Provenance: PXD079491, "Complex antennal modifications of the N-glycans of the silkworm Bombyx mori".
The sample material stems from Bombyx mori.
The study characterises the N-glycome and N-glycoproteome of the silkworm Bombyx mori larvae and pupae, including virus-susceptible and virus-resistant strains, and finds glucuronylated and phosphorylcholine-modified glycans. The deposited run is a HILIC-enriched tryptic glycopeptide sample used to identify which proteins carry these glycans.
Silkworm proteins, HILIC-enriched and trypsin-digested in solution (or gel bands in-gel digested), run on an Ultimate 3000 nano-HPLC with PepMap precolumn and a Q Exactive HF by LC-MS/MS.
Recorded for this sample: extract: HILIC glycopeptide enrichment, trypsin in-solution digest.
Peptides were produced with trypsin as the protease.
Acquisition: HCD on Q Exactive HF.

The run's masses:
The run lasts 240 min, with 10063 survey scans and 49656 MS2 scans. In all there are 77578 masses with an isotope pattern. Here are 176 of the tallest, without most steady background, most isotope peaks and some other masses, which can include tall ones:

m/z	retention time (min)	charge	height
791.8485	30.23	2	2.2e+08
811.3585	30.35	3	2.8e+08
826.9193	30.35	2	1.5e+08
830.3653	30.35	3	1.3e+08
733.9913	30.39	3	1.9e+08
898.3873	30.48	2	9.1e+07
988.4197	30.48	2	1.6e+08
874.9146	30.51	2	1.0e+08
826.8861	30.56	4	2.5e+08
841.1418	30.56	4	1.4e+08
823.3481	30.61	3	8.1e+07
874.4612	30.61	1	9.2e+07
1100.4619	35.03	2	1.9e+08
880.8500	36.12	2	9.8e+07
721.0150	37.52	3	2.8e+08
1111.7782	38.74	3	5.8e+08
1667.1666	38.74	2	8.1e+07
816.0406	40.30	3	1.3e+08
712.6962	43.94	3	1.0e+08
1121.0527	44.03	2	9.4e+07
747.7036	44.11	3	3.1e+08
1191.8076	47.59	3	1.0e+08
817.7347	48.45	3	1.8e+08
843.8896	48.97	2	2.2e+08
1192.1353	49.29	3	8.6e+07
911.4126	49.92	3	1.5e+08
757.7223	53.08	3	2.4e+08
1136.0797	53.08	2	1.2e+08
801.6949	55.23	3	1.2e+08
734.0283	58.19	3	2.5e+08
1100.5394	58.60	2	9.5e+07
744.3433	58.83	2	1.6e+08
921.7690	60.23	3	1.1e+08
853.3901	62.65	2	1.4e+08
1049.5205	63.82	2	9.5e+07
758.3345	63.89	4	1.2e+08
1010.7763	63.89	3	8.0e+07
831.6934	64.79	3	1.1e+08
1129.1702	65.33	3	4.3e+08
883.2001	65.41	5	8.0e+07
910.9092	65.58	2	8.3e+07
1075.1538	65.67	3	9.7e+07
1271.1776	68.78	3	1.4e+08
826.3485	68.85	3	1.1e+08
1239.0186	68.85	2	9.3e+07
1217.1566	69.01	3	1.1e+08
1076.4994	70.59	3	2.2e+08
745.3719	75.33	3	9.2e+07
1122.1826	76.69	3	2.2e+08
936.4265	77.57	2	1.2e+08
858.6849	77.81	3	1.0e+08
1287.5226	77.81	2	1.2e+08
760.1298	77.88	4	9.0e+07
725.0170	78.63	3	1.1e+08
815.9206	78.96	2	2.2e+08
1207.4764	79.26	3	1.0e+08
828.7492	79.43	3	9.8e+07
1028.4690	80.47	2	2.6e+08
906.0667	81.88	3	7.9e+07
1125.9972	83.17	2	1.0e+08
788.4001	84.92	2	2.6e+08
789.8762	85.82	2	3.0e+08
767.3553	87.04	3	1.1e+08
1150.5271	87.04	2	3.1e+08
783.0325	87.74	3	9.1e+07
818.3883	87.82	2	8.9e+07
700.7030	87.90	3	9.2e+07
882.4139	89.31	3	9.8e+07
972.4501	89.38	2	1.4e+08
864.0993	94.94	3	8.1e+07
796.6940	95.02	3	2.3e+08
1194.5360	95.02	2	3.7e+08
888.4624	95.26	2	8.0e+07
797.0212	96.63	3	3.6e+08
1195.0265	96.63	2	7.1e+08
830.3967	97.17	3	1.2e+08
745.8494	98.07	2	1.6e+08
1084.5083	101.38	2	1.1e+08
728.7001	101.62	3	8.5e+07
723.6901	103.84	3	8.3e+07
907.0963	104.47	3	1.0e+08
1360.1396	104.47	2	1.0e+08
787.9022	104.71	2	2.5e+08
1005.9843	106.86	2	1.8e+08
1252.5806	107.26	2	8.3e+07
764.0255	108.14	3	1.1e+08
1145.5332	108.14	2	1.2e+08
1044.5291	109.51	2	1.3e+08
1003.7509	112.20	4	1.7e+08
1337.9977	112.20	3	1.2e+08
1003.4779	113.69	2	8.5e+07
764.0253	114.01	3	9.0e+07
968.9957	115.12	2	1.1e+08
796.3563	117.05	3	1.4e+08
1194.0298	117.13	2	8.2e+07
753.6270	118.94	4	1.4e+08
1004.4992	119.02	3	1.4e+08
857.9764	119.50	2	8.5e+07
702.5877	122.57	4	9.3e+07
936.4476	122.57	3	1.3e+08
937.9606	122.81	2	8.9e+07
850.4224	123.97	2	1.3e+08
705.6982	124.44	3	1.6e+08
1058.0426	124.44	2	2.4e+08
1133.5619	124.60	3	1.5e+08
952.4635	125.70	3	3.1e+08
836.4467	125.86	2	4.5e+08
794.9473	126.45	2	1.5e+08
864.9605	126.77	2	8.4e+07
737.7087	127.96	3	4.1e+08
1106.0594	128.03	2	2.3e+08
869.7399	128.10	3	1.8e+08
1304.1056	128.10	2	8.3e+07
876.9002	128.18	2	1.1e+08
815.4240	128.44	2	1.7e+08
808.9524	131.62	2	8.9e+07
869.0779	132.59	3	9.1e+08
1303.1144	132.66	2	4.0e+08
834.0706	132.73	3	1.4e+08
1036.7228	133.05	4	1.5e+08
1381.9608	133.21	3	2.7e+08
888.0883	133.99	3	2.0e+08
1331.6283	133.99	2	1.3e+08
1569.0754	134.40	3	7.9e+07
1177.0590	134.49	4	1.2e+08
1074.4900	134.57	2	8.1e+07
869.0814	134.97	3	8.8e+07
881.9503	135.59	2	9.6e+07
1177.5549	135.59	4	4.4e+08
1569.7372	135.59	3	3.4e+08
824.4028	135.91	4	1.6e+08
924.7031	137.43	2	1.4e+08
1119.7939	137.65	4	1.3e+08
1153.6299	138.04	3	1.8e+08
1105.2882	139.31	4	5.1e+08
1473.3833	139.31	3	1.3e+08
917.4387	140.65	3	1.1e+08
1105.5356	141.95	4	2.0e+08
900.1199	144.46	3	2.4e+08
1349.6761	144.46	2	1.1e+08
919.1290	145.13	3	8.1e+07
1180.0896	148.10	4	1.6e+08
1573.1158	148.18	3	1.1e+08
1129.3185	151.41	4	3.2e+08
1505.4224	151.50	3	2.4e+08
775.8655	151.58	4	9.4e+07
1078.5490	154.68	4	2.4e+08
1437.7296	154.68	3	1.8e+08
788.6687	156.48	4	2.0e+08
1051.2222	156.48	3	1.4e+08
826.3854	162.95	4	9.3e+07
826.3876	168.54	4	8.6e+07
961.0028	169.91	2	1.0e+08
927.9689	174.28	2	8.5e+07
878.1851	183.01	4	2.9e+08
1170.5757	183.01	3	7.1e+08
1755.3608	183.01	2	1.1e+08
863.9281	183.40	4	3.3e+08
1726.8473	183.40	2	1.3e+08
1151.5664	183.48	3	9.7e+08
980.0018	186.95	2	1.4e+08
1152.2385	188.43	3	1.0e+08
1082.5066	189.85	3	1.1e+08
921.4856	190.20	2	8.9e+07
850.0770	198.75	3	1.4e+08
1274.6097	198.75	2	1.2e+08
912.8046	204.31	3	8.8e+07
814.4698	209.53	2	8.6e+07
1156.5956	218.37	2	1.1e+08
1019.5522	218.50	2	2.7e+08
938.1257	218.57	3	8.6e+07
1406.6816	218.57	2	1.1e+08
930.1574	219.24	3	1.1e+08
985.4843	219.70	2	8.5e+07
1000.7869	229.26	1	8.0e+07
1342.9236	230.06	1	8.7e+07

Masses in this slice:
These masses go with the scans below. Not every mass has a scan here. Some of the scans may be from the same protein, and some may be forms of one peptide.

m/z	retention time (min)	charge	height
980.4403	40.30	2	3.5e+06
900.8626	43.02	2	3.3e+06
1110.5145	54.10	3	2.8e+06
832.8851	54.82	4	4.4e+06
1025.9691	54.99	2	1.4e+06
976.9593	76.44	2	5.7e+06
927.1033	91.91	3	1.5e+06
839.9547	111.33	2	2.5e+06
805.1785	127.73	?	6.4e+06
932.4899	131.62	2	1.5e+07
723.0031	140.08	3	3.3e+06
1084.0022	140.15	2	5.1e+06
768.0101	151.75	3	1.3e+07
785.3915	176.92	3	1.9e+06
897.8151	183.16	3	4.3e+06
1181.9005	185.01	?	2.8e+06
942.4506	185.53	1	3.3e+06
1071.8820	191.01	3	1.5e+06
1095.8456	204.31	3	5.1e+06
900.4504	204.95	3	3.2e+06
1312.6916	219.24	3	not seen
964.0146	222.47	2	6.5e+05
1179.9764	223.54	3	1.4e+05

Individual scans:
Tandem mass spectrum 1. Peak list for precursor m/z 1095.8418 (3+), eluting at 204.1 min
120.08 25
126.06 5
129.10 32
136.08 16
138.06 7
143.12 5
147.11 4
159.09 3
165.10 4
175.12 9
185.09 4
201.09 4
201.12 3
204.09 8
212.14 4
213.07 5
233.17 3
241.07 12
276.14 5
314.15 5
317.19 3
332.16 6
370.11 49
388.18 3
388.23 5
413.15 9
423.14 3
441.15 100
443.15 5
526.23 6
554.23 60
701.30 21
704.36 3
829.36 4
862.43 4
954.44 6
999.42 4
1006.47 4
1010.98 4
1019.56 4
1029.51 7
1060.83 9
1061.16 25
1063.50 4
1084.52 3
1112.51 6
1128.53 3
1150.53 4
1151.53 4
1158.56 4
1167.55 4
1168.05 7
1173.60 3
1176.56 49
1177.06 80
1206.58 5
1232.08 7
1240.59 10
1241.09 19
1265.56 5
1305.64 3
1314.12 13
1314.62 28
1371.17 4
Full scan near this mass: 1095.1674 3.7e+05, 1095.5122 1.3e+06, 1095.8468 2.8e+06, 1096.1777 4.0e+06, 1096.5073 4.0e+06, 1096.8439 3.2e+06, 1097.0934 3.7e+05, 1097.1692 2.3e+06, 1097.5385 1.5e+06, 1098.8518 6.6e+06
Assignment: SSTGGDTAGELTAALSETVSALDSGGSSAC[Carbamidomethyl]GVAAAR as its M+1 isotope
Certainty: 0.90
From: Ubiquitin carboxyl-terminal hydrolase (A0A8R2R0M3)
Labelled peaks: 175.12: y1+, 317.19: y3+, 388.23: y4+, 704.36: y7+, 862.43: y9+, 1006.47: y11+, 1063.50: y12+, 1150.53: y13+, 1151.53: y13+ iso1, 1265.56: y14+, 1314.62: b15-H2O+

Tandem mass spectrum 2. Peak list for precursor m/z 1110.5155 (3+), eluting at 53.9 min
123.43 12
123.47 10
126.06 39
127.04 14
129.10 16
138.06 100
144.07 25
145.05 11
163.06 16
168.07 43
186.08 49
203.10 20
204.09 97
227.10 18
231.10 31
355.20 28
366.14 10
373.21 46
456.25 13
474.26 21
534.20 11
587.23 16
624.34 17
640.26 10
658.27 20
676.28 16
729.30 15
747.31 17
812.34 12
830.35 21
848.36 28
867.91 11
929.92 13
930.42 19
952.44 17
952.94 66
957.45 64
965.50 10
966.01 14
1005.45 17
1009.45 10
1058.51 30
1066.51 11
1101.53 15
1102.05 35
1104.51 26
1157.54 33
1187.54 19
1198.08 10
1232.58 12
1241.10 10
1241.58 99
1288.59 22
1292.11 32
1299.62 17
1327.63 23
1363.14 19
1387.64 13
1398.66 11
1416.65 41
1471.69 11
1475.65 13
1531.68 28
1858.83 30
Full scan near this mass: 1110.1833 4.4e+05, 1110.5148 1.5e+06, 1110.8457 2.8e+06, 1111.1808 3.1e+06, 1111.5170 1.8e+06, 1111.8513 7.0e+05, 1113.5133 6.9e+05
Assignment: TESTDAAATPAPEKTPTEN[Deamidated]GATETPQEETPEK
Certainty: 0.99
From: Enoyl reductase (ER) domain-containing protein (100101183, A0A8R2C9J6)
Labelled peaks: 129.10: y1-H2O+, 203.10: a2+, 227.10: int PE, 231.10: b2+, 355.20: y3-H2O+, 373.21: y3+, 456.25: y4-H2O+, 474.26: y4+, 534.20: b5+, 587.23: b6-H2O+, 624.34: int PAPEKT, 658.27: b7-H2O+, 676.28: b7+, 729.30: b8-H2O+, 747.31: b8+, 830.35: b9-H2O+, 848.36: b9+, 929.92: y17++, 930.42: y17++ iso1, 957.45: y8+, 1058.51: y9+, 1104.51: precursor-H2O+++, 1157.54: y21++, 1187.54: y10+, 1232.58: y23-H2O++, 1241.58: y23++, 1288.59: y11+, 1292.11: y24++, 1327.63: y25++, 1363.14: y26++, 1398.66: y27++, 1416.65: y13+, 1471.69: b15+, 1531.68: y14+, 1858.83: y17+

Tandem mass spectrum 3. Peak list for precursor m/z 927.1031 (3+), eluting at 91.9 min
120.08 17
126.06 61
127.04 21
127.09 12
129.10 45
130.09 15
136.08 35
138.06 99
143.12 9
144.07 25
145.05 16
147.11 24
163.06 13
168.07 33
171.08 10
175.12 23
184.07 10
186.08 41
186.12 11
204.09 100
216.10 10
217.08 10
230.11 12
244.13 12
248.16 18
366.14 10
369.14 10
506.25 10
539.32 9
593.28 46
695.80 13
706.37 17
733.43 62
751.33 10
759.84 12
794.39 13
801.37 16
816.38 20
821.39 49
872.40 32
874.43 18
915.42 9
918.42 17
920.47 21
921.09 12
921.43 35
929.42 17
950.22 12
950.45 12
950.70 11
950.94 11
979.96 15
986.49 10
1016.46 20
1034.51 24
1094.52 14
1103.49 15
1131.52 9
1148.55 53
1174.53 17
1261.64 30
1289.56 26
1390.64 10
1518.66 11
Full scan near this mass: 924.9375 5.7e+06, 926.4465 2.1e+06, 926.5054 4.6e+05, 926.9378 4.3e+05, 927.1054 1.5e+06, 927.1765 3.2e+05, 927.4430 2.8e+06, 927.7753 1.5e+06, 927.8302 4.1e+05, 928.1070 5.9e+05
Assignment: RWENNTAGSSADTQLNNVDISEETK
Certainty: 0.99
From: RRM domain-containing protein (101738259, A0A8R1WII4)
Labelled peaks: 129.10: y1-H2O+, 130.09: y1-NH3+, 147.11: y1+, 216.10: int NT, 217.08: int DT, 230.11: int TQ, 248.16: y2+, 506.25: y4+, 593.28: y5+, 695.80: b13++, 706.37: y6+, 751.33: b14-NH3++, 759.84: b14++, 794.39: y14-H2O++, 801.37: b6+, 816.38: b15++, 821.39: y7+, 872.40: b7+, 920.47: y8+, 921.09: precursor-H2O+++, 921.43: precursor-NH3+++, 929.42: b8+, 979.96: b18++, 1016.46: b9+, 1034.51: y9+, 1103.49: b10+, 1131.52: y10-NH3+, 1148.55: y10+, 1174.53: b11+, 1261.64: y11+, 1289.56: b12+, 1518.66: b14+

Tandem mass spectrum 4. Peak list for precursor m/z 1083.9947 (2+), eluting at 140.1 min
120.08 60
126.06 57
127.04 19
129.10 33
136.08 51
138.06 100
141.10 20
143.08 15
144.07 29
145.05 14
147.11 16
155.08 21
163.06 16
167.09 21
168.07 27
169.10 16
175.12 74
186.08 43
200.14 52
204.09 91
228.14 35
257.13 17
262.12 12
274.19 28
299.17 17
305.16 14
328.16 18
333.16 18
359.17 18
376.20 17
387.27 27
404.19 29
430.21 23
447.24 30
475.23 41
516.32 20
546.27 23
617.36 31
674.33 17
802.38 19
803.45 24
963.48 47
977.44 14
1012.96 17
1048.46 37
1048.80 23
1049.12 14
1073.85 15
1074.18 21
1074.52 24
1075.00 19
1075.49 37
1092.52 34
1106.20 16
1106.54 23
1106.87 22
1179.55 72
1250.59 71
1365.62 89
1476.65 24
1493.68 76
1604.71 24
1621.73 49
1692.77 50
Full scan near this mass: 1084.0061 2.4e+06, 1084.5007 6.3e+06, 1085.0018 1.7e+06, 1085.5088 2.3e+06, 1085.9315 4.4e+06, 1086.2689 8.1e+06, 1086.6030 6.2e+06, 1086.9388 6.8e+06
Assignment: AAAGGFAQQDASEC[Carbamidomethyl]WTEIVR
Certainty: 0.99
From: Ubiquitin carboxyl-terminal hydrolase (A0A8R2R0M3)
Labelled peaks: 120.08: imm(F), 143.08: b2+, 175.12: y1+, 257.13: int QQ, 262.12: int GGF, 274.19: y2+, 328.16: b5+, 333.16: int AGGF, 387.27: y3+, 404.19: int GFAQ, 447.24: a6+, 475.23: b6+, 516.32: y4+, 546.27: b7+, 617.36: y5+, 674.33: b8+, 802.38: b9+, 803.45: y6+, 963.48: y7+, 977.44: y17++, 1012.96: y18++, 1075.00: precursor-H2O++, 1075.49: b12+, 1092.52: y8+, 1179.55: y9+, 1250.59: y10+, 1365.62: y11+, 1476.65: y12-NH3+, 1493.68: y12+, 1604.71: y13-NH3+, 1621.73: y13+, 1692.77: y14+

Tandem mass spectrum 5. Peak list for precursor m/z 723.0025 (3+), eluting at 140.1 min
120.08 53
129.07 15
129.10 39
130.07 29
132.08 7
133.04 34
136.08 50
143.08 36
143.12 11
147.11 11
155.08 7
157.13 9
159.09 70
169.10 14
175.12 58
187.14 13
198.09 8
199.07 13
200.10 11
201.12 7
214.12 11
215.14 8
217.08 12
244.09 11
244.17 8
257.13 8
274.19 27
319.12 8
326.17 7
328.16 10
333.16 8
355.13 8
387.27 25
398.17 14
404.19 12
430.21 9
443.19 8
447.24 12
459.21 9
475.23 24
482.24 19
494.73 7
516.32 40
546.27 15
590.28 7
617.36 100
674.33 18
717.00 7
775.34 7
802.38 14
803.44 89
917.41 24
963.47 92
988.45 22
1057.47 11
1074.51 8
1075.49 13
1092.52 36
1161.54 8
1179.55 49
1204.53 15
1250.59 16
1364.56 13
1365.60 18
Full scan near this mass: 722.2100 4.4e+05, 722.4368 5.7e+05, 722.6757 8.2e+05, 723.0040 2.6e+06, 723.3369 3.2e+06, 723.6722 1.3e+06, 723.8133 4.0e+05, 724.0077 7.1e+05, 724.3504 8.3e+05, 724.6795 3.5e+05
Same neutral mass as scan 4, in a different charge state and at about the same time. Shared peaks include that scan's y4+, y5+, y6+, y7+, y8+, y9+, y10+ and y11+.
Assignment: AAAGGFAQQDASEC[Carbamidomethyl]WTEIVR
Certainty: 0.99
From: Ubiquitin carboxyl-terminal hydrolase (A0A8R2R0M3)
Labelled peaks: 120.08: imm(F), 129.07: int AG, 133.04: imm(C(cam)), 143.08: b2+, 159.09: imm(W), 175.12: y1+, 199.07: int SE-H2O, 200.10: int AQ, 214.12: b3+, 217.08: int SE, 244.09: int QD, 257.13: int QQ, 274.19: y2+, 328.16: b5+, 333.16: int AGGF, 387.27: y3+, 404.19: int GFAQ, 443.19: int AQQD, 447.24: a6+, 475.23: b6+, 482.24: y7++, 516.32: y4+, 546.27: b7+, 590.28: y9++, 617.36: y5+, 674.33: b8+, 717.00: precursor-H2O+++, 802.38: b9+, 803.44: y6+, 917.41: b10+, 963.47: y7+, 988.45: b11+, 1057.47: b12-H2O+, 1074.51: y8-H2O+, 1075.49: b12+, 1092.52: y8+, 1161.54: y9-H2O+, 1179.55: y9+, 1204.53: b13+, 1250.59: y10+, 1364.56: b14+, 1365.60: y11+

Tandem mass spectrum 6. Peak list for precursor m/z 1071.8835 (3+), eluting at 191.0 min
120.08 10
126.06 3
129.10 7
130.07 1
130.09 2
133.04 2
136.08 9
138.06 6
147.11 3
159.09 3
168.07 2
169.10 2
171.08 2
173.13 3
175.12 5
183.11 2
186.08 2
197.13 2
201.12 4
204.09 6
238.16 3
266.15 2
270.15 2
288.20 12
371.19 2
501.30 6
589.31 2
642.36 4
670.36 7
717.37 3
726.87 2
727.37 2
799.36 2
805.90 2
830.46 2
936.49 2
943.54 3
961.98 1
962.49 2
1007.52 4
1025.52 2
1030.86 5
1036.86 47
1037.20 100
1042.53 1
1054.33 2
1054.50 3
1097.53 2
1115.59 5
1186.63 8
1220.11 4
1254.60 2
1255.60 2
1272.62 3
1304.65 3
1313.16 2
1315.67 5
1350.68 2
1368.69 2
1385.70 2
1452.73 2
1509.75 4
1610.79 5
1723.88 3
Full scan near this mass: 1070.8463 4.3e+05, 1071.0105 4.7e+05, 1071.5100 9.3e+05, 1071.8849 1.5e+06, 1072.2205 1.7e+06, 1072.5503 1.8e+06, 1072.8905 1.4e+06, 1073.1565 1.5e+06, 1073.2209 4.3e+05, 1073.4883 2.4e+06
Assignment: no confident match

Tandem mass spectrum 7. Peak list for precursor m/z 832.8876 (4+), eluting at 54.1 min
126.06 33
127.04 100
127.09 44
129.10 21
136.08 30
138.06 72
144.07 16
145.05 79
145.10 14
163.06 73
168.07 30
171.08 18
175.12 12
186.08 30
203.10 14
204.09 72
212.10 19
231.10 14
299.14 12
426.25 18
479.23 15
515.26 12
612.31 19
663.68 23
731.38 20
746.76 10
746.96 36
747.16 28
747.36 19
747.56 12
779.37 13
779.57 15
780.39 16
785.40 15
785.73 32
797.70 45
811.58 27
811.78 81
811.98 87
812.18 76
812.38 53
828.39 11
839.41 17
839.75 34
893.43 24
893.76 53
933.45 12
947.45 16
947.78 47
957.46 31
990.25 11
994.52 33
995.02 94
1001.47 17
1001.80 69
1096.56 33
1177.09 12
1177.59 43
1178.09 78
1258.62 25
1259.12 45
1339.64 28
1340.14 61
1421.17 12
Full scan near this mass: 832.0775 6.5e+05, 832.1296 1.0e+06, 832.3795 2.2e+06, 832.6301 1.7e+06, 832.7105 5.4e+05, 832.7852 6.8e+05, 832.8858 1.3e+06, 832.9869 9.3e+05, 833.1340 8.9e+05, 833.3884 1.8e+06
Assignment: TESTDAAATPAPEKTPTENGATETPQEETPEK
Certainty: 0.60
Alternatives: none of these [0.40]
From: Enoyl reductase (ER) domain-containing protein (100101183, A0A8R2C9J6), if the peptide is right
Labelled peaks: 129.10: y1-H2O+, 203.10: a2+, 231.10: b2+, 479.23: y8++, 828.39: precursor-H2O++++, 957.46: y8+

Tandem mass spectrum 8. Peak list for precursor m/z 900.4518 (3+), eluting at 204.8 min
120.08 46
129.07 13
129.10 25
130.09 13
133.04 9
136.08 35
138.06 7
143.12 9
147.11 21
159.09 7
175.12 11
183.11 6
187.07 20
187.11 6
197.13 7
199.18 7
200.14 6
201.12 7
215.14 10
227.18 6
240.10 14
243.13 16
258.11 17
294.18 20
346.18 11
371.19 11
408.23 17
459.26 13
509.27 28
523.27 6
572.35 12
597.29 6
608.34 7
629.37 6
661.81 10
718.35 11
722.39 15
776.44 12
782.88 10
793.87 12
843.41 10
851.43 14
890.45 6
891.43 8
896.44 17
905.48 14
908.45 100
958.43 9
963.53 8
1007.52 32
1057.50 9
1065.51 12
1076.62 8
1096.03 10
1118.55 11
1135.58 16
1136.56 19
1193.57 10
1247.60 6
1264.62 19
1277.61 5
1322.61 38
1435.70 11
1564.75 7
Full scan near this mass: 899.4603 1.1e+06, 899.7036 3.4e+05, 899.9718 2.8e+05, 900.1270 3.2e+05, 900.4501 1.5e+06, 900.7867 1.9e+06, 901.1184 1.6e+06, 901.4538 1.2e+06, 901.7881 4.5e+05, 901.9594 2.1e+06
Assignment: TPFILGFEC[Carbamidomethyl]AGEIEQVGENVTNFK
Certainty: 0.90
Alternatives: PTFILGFEC[Carbamidomethyl]AGEIEQVGENVTNFK [0.10]
The order of two neighbouring residues is in doubt.
From: Enoyl reductase (ER) domain-containing protein (100101183, A0A8R2C9J6)
Labelled peaks (first sequence): 120.08: imm(F), 129.07: int AG, 129.10: y1-H2O+, 130.09: y1-NH3+, 133.04: imm(C(cam)), 147.11: y1+, 183.11: int VT-H2O, 187.07: int GE, 199.18: int IL-CO, 201.12: int VT, 215.14: int EI-CO, 227.18: int IL, 240.10: int EQ-H2O, 243.13: int EI, 258.11: int EQ, 294.18: y2+, 346.18: b3+, 371.19: int IEQ, 408.23: y3+, 459.26: b4+, 509.27: y4+, 572.35: b5+, 608.34: y5+, 629.37: b6+, 722.39: y6+, 776.44: b7+, 851.43: y7+, 890.45: y8-H2O+, 891.43: y8-NH3+, 905.48: b8+, 908.45: y8+, 1007.52: y9+, 1065.51: b9+, 1135.58: y10+, 1193.57: b11+, 1247.60: y11-NH3+, 1264.62: y11+, 1322.61: b12+, 1435.70: b13+, 1564.75: b14+

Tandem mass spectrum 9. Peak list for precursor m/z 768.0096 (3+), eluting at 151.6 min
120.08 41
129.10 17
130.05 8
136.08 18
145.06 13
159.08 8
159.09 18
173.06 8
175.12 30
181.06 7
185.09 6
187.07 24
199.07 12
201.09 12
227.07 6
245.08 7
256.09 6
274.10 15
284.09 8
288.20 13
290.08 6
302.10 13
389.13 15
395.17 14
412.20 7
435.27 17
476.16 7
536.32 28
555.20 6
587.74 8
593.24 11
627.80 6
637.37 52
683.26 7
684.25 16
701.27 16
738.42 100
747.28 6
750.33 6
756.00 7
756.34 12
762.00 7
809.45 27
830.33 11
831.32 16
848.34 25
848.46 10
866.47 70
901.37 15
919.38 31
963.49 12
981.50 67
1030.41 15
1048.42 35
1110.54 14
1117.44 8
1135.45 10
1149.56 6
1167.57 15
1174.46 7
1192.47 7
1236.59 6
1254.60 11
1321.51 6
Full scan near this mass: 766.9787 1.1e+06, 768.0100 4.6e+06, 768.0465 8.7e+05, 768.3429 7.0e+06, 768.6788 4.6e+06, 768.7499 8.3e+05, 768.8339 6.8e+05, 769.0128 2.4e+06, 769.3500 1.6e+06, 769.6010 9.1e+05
Assignment: not identified

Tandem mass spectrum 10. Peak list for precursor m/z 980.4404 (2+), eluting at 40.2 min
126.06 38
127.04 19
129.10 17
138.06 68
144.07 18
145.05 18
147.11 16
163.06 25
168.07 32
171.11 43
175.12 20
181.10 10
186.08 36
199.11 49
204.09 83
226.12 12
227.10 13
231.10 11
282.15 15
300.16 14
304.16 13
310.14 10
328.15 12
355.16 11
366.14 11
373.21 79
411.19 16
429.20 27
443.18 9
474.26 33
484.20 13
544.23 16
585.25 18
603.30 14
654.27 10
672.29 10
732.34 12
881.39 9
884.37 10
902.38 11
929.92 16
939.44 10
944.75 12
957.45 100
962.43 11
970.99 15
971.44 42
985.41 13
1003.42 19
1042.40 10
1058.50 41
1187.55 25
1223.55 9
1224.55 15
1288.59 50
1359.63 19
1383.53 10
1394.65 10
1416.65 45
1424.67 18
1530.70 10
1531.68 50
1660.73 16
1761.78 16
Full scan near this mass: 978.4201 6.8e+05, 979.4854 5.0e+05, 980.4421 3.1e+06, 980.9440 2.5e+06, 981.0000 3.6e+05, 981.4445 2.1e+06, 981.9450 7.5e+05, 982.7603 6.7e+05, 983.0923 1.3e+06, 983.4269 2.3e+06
Compared with scan 2, the neutral mass is about 1369.66 Da lighter. Recurring here: scan 2's y4+, y8+, y9+, y10+, y11+, y13+, y14+ and y17++.
Assignment: TPTEN[Deamidated]GATETPQEETPEK
Certainty: 0.99
From: Enoyl reductase (ER) domain-containing protein (100101183, A0A8R2C9J6)
Labelled peaks: 129.10: y1-H2O+, 147.11: y1+, 171.11: a2+, 181.10: b2-H2O+, 199.11: b2+, 226.12: int PQ, 227.10: int PE, 231.10: int TE, 282.15: b3-H2O+, 300.16: b3+, 310.14: int PTE-H2O, 328.15: int PTE, 355.16: int PQE, 373.21: y3+, 411.19: b4-H2O+, 429.20: b4+, 443.18: int PTEN[Deamidated], 474.26: y4+, 484.20: int PQEE, 544.23: b5+, 585.25: int PQEET, 603.30: y5+, 654.27: b7-H2O+, 672.29: b7+, 732.34: y6+, 881.39: y16++, 884.37: b9-H2O+, 902.38: b9+, 929.92: y17++, 939.44: y8-H2O+, 957.45: y8+, 971.44: precursor-H2O++, 985.41: b10-H2O+, 1003.42: b10+, 1058.50: y9+, 1187.55: y10+, 1288.59: y11+, 1359.63: y12+, 1416.65: y13+, 1531.68: y14+, 1660.73: y15+, 1761.78: y16+

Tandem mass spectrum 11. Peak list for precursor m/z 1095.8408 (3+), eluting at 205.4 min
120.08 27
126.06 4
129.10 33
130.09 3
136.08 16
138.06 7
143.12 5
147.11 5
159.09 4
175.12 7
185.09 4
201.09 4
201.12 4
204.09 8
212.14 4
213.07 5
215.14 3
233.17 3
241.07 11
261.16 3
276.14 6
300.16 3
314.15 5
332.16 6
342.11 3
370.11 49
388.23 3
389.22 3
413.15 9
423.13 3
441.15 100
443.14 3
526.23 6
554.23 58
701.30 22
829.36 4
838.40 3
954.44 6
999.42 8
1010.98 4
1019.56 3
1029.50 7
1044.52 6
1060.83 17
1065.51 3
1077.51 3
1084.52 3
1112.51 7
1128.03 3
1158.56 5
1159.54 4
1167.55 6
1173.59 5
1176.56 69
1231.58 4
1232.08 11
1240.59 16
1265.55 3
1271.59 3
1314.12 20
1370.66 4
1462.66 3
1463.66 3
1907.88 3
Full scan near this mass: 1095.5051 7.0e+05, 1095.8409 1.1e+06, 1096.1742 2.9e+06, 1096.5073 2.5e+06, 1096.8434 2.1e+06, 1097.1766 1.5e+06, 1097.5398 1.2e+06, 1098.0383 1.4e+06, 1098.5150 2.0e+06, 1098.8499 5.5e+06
Assignment: SSTGGDTAGELTAALSETVSALDSGGSSAC[Carbamidomethyl]GVAAAR as its M+1 isotope
Certainty: 0.40
Alternatives: LWGHESQATYQVHC[Carbamidomethyl]RLEEHTC[Carbamidomethyl]RM[Oxidation]NAR [0.15]; none of these [0.45]
The fragments do not clearly separate these candidates.
From: Ubiquitin carboxyl-terminal hydrolase (A0A8R2R0M3), if the peptide is right
Labelled peaks (first sequence): 175.12: y1+, 388.23: y4+, 1265.55: y14+

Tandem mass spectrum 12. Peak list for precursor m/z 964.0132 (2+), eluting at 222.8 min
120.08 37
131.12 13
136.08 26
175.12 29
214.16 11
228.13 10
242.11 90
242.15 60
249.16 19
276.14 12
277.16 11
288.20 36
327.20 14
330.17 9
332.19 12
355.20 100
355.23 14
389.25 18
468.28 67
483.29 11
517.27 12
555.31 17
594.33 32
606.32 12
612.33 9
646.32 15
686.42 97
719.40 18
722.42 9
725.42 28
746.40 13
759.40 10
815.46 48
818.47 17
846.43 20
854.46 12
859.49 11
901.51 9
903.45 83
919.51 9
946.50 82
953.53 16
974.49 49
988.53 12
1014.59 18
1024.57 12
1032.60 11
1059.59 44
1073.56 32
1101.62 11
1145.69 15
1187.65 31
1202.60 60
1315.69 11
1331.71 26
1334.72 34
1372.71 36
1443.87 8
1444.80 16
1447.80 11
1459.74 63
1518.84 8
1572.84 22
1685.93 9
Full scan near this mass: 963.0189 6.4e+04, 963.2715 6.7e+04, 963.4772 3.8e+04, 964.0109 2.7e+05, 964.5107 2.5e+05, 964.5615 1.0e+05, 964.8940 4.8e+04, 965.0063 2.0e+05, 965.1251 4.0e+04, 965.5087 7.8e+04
Assignment: [Acetyl]-AQIISGIEVAGSIENDLR
Certainty: 0.99
From: C-1-tetrahydrofolate synthase, cytoplasmic (A0A1S6PVE1)
Labelled peaks: 175.12: y1+, 214.16: int QI-CO, 228.13: int VAG, 242.11: b2+, 242.15: int QI, 288.20: y2+, 327.20: a3+, 330.17: int SIE, 355.20: b3+, 355.23: int QII, 468.28: b4+, 517.27: y4+, 555.31: b5+, 594.33: b6-H2O+, 612.33: b6+, 646.32: y5+, 725.42: b7+, 759.40: y6+, 846.43: y7+, 854.46: b8+, 903.45: y8+, 953.53: b9+, 974.49: y9+, 1024.57: b10+, 1073.56: y10+, 1202.60: y11+, 1315.69: y12+, 1372.71: y13+, 1459.74: y14+, 1572.84: y15+
Further peaks fit a co-eluting peptide: LYSELLVTLIVQALFQLMEPTVTIR, charge 3, m/z 964.23; its peaks: 277.16: b2+, 389.25: y3+, 606.32: b5+, 686.42: y6+, 719.40: b6+, 815.46: y7+, 818.47: b7+, 919.51: b8+, 946.50: y8+, 1032.60: b9+, 1059.59: y9+, 1145.69: b10+, 1187.65: y10+, 1334.72: y11+, 1447.80: y12+, 1518.84: y13+

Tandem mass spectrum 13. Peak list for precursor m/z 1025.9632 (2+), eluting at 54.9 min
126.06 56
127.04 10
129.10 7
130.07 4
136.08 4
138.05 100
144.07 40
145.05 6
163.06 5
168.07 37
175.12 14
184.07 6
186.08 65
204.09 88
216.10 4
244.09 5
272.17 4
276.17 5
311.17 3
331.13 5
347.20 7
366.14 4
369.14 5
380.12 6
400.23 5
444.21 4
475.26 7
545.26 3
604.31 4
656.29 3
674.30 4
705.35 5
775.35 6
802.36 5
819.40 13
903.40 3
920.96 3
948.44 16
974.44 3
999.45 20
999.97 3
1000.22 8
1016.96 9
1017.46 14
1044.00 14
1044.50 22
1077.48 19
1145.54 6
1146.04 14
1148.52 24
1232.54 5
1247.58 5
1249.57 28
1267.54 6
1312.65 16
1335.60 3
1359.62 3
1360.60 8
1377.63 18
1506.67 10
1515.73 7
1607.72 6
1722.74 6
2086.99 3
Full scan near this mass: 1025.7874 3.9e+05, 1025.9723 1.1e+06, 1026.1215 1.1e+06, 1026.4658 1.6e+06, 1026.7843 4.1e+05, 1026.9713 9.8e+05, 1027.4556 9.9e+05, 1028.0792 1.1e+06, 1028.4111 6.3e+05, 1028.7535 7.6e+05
Assignment: LSQDTEQTAEENTEQATR
Certainty: 0.99
From: RRM domain-containing protein (101738259, A0A8R1WII4)
Labelled peaks: 175.12: y1+, 276.17: y2+, 311.17: b3-H2O+, 331.13: int SQD, 347.20: y3+, 444.21: b4+, 475.26: y4+, 545.26: b5+, 604.31: y5+, 656.29: b6-H2O+, 674.30: b6+, 705.35: y6+, 802.36: b7+, 819.40: y7+, 903.40: b8+, 948.44: y8+, 974.44: b9+, 1016.96: precursor-H2O++, 1017.46: precursor-H2O++ iso1, 1077.48: y9+, 1148.52: y10+, 1249.57: y11+, 1359.62: y12-H2O+, 1360.60: y12-NH3+, 1377.63: y12+, 1506.67: y13+, 1607.72: y14+, 1722.74: y15+

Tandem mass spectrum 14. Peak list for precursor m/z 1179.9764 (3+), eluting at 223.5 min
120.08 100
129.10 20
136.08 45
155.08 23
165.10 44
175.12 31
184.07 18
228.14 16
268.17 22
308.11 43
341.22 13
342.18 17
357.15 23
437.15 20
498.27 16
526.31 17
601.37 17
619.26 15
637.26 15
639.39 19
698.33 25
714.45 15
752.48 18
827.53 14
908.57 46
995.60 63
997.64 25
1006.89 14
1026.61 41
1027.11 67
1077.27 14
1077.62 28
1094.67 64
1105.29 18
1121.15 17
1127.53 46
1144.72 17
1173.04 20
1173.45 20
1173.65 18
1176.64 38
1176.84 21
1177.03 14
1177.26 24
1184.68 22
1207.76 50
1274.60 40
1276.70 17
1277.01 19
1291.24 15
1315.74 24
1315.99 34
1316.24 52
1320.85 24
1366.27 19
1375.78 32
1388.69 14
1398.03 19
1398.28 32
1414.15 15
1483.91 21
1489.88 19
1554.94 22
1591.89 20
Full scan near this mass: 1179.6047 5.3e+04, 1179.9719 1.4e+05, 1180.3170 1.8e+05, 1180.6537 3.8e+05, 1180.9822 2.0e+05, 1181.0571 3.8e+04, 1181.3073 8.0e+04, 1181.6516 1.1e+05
Assignment: NNQPPFPPINLLGDFAGGSLLC[Carbamidomethyl]AFGILLALLER
Certainty: 0.90
From: Alpha-methylacyl-CoA racemase (A0A8R2AKG7)
Labelled peaks: 120.08: imm(F), 175.12: y1+, 357.15: b3+, 601.37: y5+, 698.33: b6+, 714.45: y6+, 827.53: y7+, 997.64: y9+, 1144.72: y10+, 1375.78: y12+

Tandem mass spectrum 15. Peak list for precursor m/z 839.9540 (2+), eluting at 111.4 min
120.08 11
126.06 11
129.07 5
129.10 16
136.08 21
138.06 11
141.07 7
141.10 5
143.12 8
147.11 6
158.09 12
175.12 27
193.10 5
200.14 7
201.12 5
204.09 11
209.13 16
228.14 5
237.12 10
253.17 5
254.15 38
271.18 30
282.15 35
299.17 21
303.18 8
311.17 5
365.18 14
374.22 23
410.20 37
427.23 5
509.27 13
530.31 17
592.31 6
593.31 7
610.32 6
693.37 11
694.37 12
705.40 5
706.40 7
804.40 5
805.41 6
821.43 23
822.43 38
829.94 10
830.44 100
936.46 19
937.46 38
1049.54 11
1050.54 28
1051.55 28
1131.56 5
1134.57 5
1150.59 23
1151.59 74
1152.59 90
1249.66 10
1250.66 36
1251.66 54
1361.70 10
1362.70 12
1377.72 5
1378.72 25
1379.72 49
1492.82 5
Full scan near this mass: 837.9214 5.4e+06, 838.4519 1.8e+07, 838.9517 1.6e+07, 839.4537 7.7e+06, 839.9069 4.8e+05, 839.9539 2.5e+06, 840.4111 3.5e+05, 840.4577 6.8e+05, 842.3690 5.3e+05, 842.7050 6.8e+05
Assignment: unassigned

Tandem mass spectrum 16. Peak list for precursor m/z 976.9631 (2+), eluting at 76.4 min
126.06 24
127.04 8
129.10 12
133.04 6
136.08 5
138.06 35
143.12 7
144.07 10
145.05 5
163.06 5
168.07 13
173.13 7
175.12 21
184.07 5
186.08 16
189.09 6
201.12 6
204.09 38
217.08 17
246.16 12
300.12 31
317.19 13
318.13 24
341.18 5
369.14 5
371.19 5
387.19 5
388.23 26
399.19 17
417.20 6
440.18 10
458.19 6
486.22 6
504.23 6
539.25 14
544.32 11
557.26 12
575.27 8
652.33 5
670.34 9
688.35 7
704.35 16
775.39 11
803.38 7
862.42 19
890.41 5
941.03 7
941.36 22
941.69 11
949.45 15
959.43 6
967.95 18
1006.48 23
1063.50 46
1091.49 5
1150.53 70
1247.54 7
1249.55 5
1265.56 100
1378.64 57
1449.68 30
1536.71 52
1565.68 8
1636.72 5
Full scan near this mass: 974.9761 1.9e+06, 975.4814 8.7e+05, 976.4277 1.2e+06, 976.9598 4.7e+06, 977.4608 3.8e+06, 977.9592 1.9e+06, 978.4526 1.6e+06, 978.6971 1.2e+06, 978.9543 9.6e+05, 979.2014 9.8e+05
Assignment: SETVSALDSGGSSAC[Carbamidomethyl]GVAAAR
Certainty: 0.99
From: Ubiquitin carboxyl-terminal hydrolase (A0A8R2R0M3)
Labelled peaks: 133.04: imm(C(cam)), 173.13: int TV-CO, 175.12: y1+, 189.09: a2+, 201.12: int TV, 217.08: b2+, 246.16: y2+, 300.12: b3-H2O+, 317.19: y3+, 318.13: b3+, 387.19: int SALD, 388.23: y4+, 399.19: b4-H2O+, 417.20: b4+, 486.22: b5-H2O+, 504.23: b5+, 544.32: y6+, 557.26: b6-H2O+, 575.27: b6+, 670.34: b7-H2O+, 688.35: b7+, 704.35: y7+, 775.39: y8+, 803.38: b8+, 862.42: y9+, 890.41: b9+, 949.45: y10+, 967.95: precursor-H2O++, 1006.48: y11+, 1063.50: y12+, 1091.49: b12+, 1150.53: y13+, 1247.54: y14-H2O+, 1249.55: b14+, 1265.56: y14+, 1378.64: y15+, 1449.68: y16+, 1536.71: y17+, 1565.68: b17+, 1636.72: b18+

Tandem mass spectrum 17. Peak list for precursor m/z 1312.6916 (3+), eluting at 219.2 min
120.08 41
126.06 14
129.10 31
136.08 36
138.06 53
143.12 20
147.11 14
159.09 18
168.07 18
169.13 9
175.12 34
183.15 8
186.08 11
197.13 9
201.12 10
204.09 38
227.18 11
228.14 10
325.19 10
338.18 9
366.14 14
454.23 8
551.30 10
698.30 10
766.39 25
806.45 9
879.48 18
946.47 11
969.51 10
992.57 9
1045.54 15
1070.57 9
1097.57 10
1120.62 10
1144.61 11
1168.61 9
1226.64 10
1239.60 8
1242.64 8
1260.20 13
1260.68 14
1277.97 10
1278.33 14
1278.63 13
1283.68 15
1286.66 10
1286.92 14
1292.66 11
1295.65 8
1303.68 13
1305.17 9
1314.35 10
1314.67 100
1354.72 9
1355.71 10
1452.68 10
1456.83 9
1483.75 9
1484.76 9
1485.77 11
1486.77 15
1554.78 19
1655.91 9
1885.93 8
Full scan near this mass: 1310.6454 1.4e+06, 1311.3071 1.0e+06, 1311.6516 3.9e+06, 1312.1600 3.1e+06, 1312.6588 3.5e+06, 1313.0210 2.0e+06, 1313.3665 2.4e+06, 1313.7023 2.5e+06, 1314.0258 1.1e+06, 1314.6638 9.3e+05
Assignment: KGESGSTWLVVNNLPVQEISGSVAEAYQILSQNVYR
Certainty: 0.90
From: Alcohol dehydrogenase (A0A8R2LXB5)
Labelled peaks: 136.08: imm(Y), 159.09: imm(W), 175.12: y1+, 325.19: int NLP, 338.18: y2+, 454.23: int PVQE, 551.30: y4+, 766.39: y6+, 879.48: y7+, 946.47: b9+, 992.57: y8+, 1045.54: b10+, 1120.62: y9+, 1144.61: b11+, 1168.61: y21-H2O++, 1283.68: y10+, 1354.72: y11+, 1483.75: y12+, 1484.76: y12+ iso1, 1485.77: b14+, 1486.77: y27-H2O++, 1554.78: y13+

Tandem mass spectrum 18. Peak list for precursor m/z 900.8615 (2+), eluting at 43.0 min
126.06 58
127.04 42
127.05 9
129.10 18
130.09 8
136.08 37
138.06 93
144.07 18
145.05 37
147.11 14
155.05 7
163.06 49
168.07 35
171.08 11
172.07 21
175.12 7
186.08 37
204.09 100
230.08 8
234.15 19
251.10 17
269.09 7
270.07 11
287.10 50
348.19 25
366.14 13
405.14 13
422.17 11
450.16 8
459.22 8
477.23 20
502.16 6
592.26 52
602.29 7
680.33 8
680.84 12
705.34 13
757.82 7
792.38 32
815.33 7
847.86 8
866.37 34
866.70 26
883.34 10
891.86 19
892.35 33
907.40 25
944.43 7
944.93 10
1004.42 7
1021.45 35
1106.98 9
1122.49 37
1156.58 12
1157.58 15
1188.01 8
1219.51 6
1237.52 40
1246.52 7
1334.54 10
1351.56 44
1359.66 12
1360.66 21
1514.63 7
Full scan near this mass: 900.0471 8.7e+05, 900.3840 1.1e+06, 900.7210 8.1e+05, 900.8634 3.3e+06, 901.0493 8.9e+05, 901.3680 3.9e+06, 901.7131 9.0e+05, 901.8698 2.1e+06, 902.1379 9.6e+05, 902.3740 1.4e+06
Assignment: GNDYNDTNDSIDENSK
Certainty: 0.99
From: RRM domain-containing protein (A0A8R2QZI4)
Labelled peaks: 129.10: y1-H2O+, 130.09: y1-NH3+, 136.08: imm(Y), 147.11: y1+, 155.05: b2-NH3+, 172.07: b2+, 230.08: int ND, 234.15: y2+, 269.09: b3-H2O+, 270.07: b3-NH3+, 287.10: b3+, 348.19: y3+, 422.17: a4+, 450.16: b4+, 459.22: y4-H2O+, 477.23: y4+, 592.26: y5+, 705.34: y6+, 757.82: y13++, 792.38: y7+, 815.33: y14++, 891.86: precursor-H2O++, 892.35: precursor-NH3++, 907.40: y8+, 1004.42: y9-NH3+, 1021.45: y9+, 1122.49: y10+, 1219.51: y11-H2O+, 1237.52: y11+, 1334.54: y12-NH3+, 1351.56: y12+, 1514.63: y13+

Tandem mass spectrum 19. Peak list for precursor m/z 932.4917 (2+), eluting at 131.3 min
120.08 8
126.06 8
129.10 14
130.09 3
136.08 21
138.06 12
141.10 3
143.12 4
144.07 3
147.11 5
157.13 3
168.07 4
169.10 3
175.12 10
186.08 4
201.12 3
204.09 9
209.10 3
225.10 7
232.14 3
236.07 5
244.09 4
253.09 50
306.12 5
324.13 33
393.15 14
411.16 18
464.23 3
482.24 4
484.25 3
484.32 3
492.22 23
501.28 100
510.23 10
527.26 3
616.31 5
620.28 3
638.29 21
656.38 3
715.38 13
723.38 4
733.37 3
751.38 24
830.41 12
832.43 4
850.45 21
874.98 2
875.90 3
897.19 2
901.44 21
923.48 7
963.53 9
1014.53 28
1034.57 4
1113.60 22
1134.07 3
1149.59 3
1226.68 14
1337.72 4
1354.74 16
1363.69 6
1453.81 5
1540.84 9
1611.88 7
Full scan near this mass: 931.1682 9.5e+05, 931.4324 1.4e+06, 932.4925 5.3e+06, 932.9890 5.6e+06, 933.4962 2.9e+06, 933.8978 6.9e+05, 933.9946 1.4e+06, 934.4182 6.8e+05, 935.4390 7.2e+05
Assignment: DHASVQLVIADVDPATGR
Certainty: 0.99
From: Small ribosomal subunit protein eS21 (RpS21, Q6PUF8)
Labelled peaks: 141.10: int PA-CO, 169.10: int PA, 175.12: y1+, 209.10: int HA, 225.10: a2+, 232.14: y2+, 253.09: b2+, 306.12: b3-H2O+, 324.13: b3+, 393.15: b4-H2O+, 411.16: b4+, 482.24: a5+, 484.25: y5-NH3+, 492.22: b5-H2O+, 501.28: y5+, 510.23: b5+, 616.31: y6+, 620.28: b6-H2O+, 638.29: b6+, 715.38: y7+, 723.38: a7+, 733.37: b7-H2O+, 751.38: b7+, 830.41: y8+, 832.43: b8-H2O+, 850.45: b8+, 874.98: y17++, 901.44: y9+, 923.48: precursor-H2O++, 963.53: b9+, 1014.53: y10+, 1034.57: b10+, 1113.60: y11+, 1149.59: b11+, 1226.68: y12+, 1337.72: y13-NH3+, 1354.74: y13+, 1363.69: b13+, 1453.81: y14+, 1540.84: y15+, 1611.88: y16+

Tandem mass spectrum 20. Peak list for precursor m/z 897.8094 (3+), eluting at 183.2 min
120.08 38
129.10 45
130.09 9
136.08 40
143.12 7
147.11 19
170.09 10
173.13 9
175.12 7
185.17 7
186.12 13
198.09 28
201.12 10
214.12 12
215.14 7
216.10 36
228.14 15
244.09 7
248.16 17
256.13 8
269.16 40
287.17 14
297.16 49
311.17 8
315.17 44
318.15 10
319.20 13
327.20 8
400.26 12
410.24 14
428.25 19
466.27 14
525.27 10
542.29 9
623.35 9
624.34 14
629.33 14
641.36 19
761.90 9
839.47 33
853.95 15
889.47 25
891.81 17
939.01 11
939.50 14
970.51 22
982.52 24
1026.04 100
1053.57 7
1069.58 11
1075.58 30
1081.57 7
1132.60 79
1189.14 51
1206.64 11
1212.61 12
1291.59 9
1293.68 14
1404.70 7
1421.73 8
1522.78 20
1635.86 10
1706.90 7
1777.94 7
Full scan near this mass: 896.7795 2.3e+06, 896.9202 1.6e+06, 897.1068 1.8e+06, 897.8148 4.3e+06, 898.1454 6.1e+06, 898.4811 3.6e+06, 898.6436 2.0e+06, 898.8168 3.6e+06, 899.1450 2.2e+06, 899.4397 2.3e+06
Assignment: GGTVINVSSVAALTQSHVMPIYFATK
Certainty: 0.99
From: Alcohol dehydrogenase (A0A8R2LXB5)
Labelled peaks: 120.08: imm(F), 129.10: y1-H2O+, 130.09: y1-NH3+, 136.08: imm(Y), 147.11: y1+, 173.13: int TV-CO, 186.12: int NV-CO, 198.09: b3-H2O+, 201.12: int TV, 214.12: int NV, 215.14: int LT, 216.10: b3+, 228.14: int IN, 248.16: y2+, 287.17: a4+, 297.16: b4-H2O+, 315.17: b4+, 319.20: y3+, 327.20: int VIN, 400.26: a5+, 410.24: b5-H2O+, 428.25: b5+, 466.27: y4+, 525.27: b6-NH3+, 542.29: b6+, 623.35: b7-H2O+, 624.34: b7-NH3+, 629.33: y5+, 641.36: b7+, 761.90: y13++, 839.47: y7+, 853.95: y15++, 889.47: y16++, 891.81: precursor-H2O+++, 939.01: y17++, 970.51: y8+, 982.52: y18++, 1026.04: y19++, 1069.58: y9+, 1075.58: y20++, 1132.60: y21++, 1189.14: y22++, 1206.64: y10+, 1293.68: y11+, 1404.70: y12-NH3+, 1421.73: y12+, 1522.78: y13+, 1635.86: y14+, 1706.90: y15+, 1777.94: y16+

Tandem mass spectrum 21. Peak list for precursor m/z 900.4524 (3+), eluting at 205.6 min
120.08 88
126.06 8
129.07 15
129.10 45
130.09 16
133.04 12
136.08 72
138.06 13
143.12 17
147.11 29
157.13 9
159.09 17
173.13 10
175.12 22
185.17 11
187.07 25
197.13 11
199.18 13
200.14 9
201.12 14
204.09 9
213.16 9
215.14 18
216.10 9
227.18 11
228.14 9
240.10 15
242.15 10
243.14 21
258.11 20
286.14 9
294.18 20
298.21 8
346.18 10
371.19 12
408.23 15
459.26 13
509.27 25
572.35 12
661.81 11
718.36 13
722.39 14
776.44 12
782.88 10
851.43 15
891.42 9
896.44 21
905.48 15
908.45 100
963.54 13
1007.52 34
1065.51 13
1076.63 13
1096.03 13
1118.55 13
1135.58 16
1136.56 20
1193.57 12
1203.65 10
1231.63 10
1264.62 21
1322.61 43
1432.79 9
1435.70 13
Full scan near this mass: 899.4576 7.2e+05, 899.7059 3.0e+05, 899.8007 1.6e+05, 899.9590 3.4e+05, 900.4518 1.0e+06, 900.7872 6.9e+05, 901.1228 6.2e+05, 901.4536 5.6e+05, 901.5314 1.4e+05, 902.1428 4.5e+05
Same precursor as scan 8. The peaks in common include that scan's y3+, y4+, y6+, y7+, y8+, y9+, y10+ and y11+.
Assignment: TPFILGFEC[Carbamidomethyl]AGEIEQVGENVTNFK
Certainty: 0.95
Alternatives: PTFILGFEC[Carbamidomethyl]AGEIEQVGENVTNFK [0.05]
The order of two neighbouring residues is in doubt.
From: Enoyl reductase (ER) domain-containing protein (100101183, A0A8R2C9J6)
Labelled peaks (first sequence): 120.08: imm(F), 129.07: int AG, 129.10: y1-H2O+, 130.09: y1-NH3+, 133.04: imm(C(cam)), 147.11: y1+, 173.13: int VT-CO, 187.07: int GE, 199.18: int IL-CO, 200.14: int QV-CO, 201.12: int VT, 215.14: int EI-CO, 216.10: int TN, 227.18: int IL, 228.14: int QV, 240.10: int EQ-H2O, 243.14: int EI, 258.11: int EQ, 286.14: int VGE, 294.18: y2+, 346.18: b3+, 371.19: int IEQ, 408.23: y3+, 459.26: b4+, 509.27: y4+, 572.35: b5+, 722.39: y6+, 776.44: b7+, 851.43: y7+, 905.48: b8+, 908.45: y8+, 1007.52: y9+, 1065.51: b9+, 1118.55: b10-H2O+, 1135.58: y10+, 1136.56: b10+, 1193.57: b11+, 1264.62: y11+, 1322.61: b12+, 1435.70: b13+

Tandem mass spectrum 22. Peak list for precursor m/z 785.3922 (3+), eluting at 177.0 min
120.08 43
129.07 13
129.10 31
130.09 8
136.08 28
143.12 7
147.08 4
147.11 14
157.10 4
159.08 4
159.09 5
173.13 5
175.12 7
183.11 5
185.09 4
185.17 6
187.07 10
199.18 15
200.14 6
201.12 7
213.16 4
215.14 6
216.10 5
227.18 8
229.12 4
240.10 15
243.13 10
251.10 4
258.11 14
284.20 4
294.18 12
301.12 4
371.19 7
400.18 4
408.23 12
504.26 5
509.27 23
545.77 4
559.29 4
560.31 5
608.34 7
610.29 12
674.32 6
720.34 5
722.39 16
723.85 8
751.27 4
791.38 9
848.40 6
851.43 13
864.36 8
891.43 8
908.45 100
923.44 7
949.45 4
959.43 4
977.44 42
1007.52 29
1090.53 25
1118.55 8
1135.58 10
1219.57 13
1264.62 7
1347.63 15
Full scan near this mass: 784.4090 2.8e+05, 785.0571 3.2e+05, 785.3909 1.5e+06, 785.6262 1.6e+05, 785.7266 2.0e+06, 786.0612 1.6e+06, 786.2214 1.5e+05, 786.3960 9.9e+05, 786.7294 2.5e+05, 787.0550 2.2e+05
Relative to scan 8, this peptide measures about 345.18 Da lighter. Shared peaks include scan 8's y4+, y5+, y6+, y7+, y8+, y9+, y10+ and y11+. Shifted by that mass: scan 8's b6+ to 284.20 (b3+ here), b8+ to 560.31 (b5+ here), b9+ to 720.34 (b6+ here), b11+ to 848.40 (b8+ here), b12+ to 977.44 (b9+ here).
Assignment: ILGFEC[Carbamidomethyl]AGEIEQVGENVTNFK
Certainty: 0.99
From: Enoyl reductase (ER) domain-containing protein (100101183, A0A8R2C9J6)
Labelled peaks: 120.08: imm(F), 129.07: int AG, 129.10: y1-H2O+, 130.09: y1-NH3+, 147.11: y1+, 157.10: int VG, 159.08: int GE-CO, 173.13: int VT-CO, 183.11: int VT-H2O, 187.07: int GE, 199.18: a2+, 201.12: int VT, 215.14: int EI-CO, 216.10: int TN, 227.18: b2+, 240.10: int EQ-H2O, 243.13: int EI, 258.11: int EQ, 284.20: b3+, 294.18: y2+, 301.12: int GEN, 371.19: int IEQ, 400.18: int VGEN, 408.23: y3+, 504.26: y9++, 509.27: y4+, 559.29: y10-H2O++, 560.31: b5+, 608.34: y5+, 720.34: b6+, 722.39: y6+, 791.38: b7+, 848.40: b8+, 851.43: y7+, 891.43: y8-NH3+, 908.45: y8+, 949.45: a9+, 959.43: b9-H2O+, 977.44: b9+, 1007.52: y9+, 1090.53: b10+, 1118.55: y10-NH3+, 1135.58: y10+, 1219.57: b11+, 1264.62: y11+, 1347.63: b12+

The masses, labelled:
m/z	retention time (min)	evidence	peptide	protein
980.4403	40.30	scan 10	TPTEN[Deamidated]GATETPQEETPEK	Enoyl reductase (ER) domain-containing protein (A0A8R2C9J6)
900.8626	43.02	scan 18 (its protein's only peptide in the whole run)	GNDYNDTNDSIDENSK	RRM domain-containing protein (A0A8R2QZI4) (rests on one peptide)
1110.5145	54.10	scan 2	TESTDAAATPAPEKTPTEN[Deamidated]GATETPQEETPEK	Enoyl reductase (ER) domain-containing protein (A0A8R2C9J6)
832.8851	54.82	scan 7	TESTDAAATPAPEKTPTENGATETPQEETPEK (uncertain)	Enoyl reductase (ER) domain-containing protein (A0A8R2C9J6), if the peptide is right
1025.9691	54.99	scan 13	LSQDTEQTAEENTEQATR	RRM domain-containing protein (A0A8R1WII4)
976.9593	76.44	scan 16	SETVSALDSGGSSAC[Carbamidomethyl]GVAAAR	Ubiquitin carboxyl-terminal hydrolase (A0A8R2R0M3)
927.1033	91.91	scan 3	RWENNTAGSSADTQLNNVDISEETK	RRM domain-containing protein (A0A8R1WII4)
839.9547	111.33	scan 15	unknown	-
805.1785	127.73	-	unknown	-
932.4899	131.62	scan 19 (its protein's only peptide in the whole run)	DHASVQLVIADVDPATGR	RpS21 (rests on one peptide)
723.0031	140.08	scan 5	AAAGGFAQQDASEC[Carbamidomethyl]WTEIVR	Ubiquitin carboxyl-terminal hydrolase (A0A8R2R0M3)
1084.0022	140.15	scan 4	AAAGGFAQQDASEC[Carbamidomethyl]WTEIVR	Ubiquitin carboxyl-terminal hydrolase (A0A8R2R0M3)
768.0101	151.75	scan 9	unknown	-
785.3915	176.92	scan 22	ILGFEC[Carbamidomethyl]AGEIEQVGENVTNFK	Enoyl reductase (ER) domain-containing protein (A0A8R2C9J6)
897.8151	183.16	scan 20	GGTVINVSSVAALTQSHVMPIYFATK	Alcohol dehydrogenase (A0A8R2LXB5)
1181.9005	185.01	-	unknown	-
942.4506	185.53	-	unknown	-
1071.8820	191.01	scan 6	unknown	-
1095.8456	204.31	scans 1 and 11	SSTGGDTAGELTAALSETVSALDSGGSSAC[Carbamidomethyl]GVAAAR as its M+1 isotope	Ubiquitin carboxyl-terminal hydrolase (A0A8R2R0M3)
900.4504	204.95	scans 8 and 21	TPFILGFEC[Carbamidomethyl]AGEIEQVGENVTNFK	Enoyl reductase (ER) domain-containing protein (A0A8R2C9J6)
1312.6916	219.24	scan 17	KGESGSTWLVVNNLPVQEISGSVAEAYQILSQNVYR	Alcohol dehydrogenase (A0A8R2LXB5)
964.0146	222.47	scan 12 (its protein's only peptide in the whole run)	[Acetyl]-AQIISGIEVAGSIENDLR	C-1-tetrahydrofolate synthase, cytoplasmic (A0A1S6PVE1) (rests on one peptide)
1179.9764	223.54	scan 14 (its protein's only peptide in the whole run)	NNQPPFPPINLLGDFAGGSLLC[Carbamidomethyl]AFGILLALLER	Alpha-methylacyl-CoA racemase (A0A8R2AKG7) (rests on one peptide)

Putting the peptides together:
- Scans 1, 4, 5 and 16: 3 peptides of Ubiquitin carboxyl-terminal hydrolase (A0A8R2R0M3). These scans cover residues 154-189 and 205-224 of its 517 residues. Scan 11 may belong here too.
- Scans 2, 8, 10, 21 and 22: 4 peptides of Enoyl reductase (ER) domain-containing protein (100101183, A0A8R2C9J6). These scans cover residues 2-33 and 104-127 of its 460 residues. Scan 7 may belong here too.
- Scans 3 and 13: 2 peptides of RRM domain-containing protein (101738259, A0A8R1WII4). These scans cover residues 37-61 and 224-241 of its 530 residues.
- Scans 17 and 20: 2 peptides of Alcohol dehydrogenase (A0A8R2LXB5). These scans cover residues 134-159 and 237-272 of its 273 residues.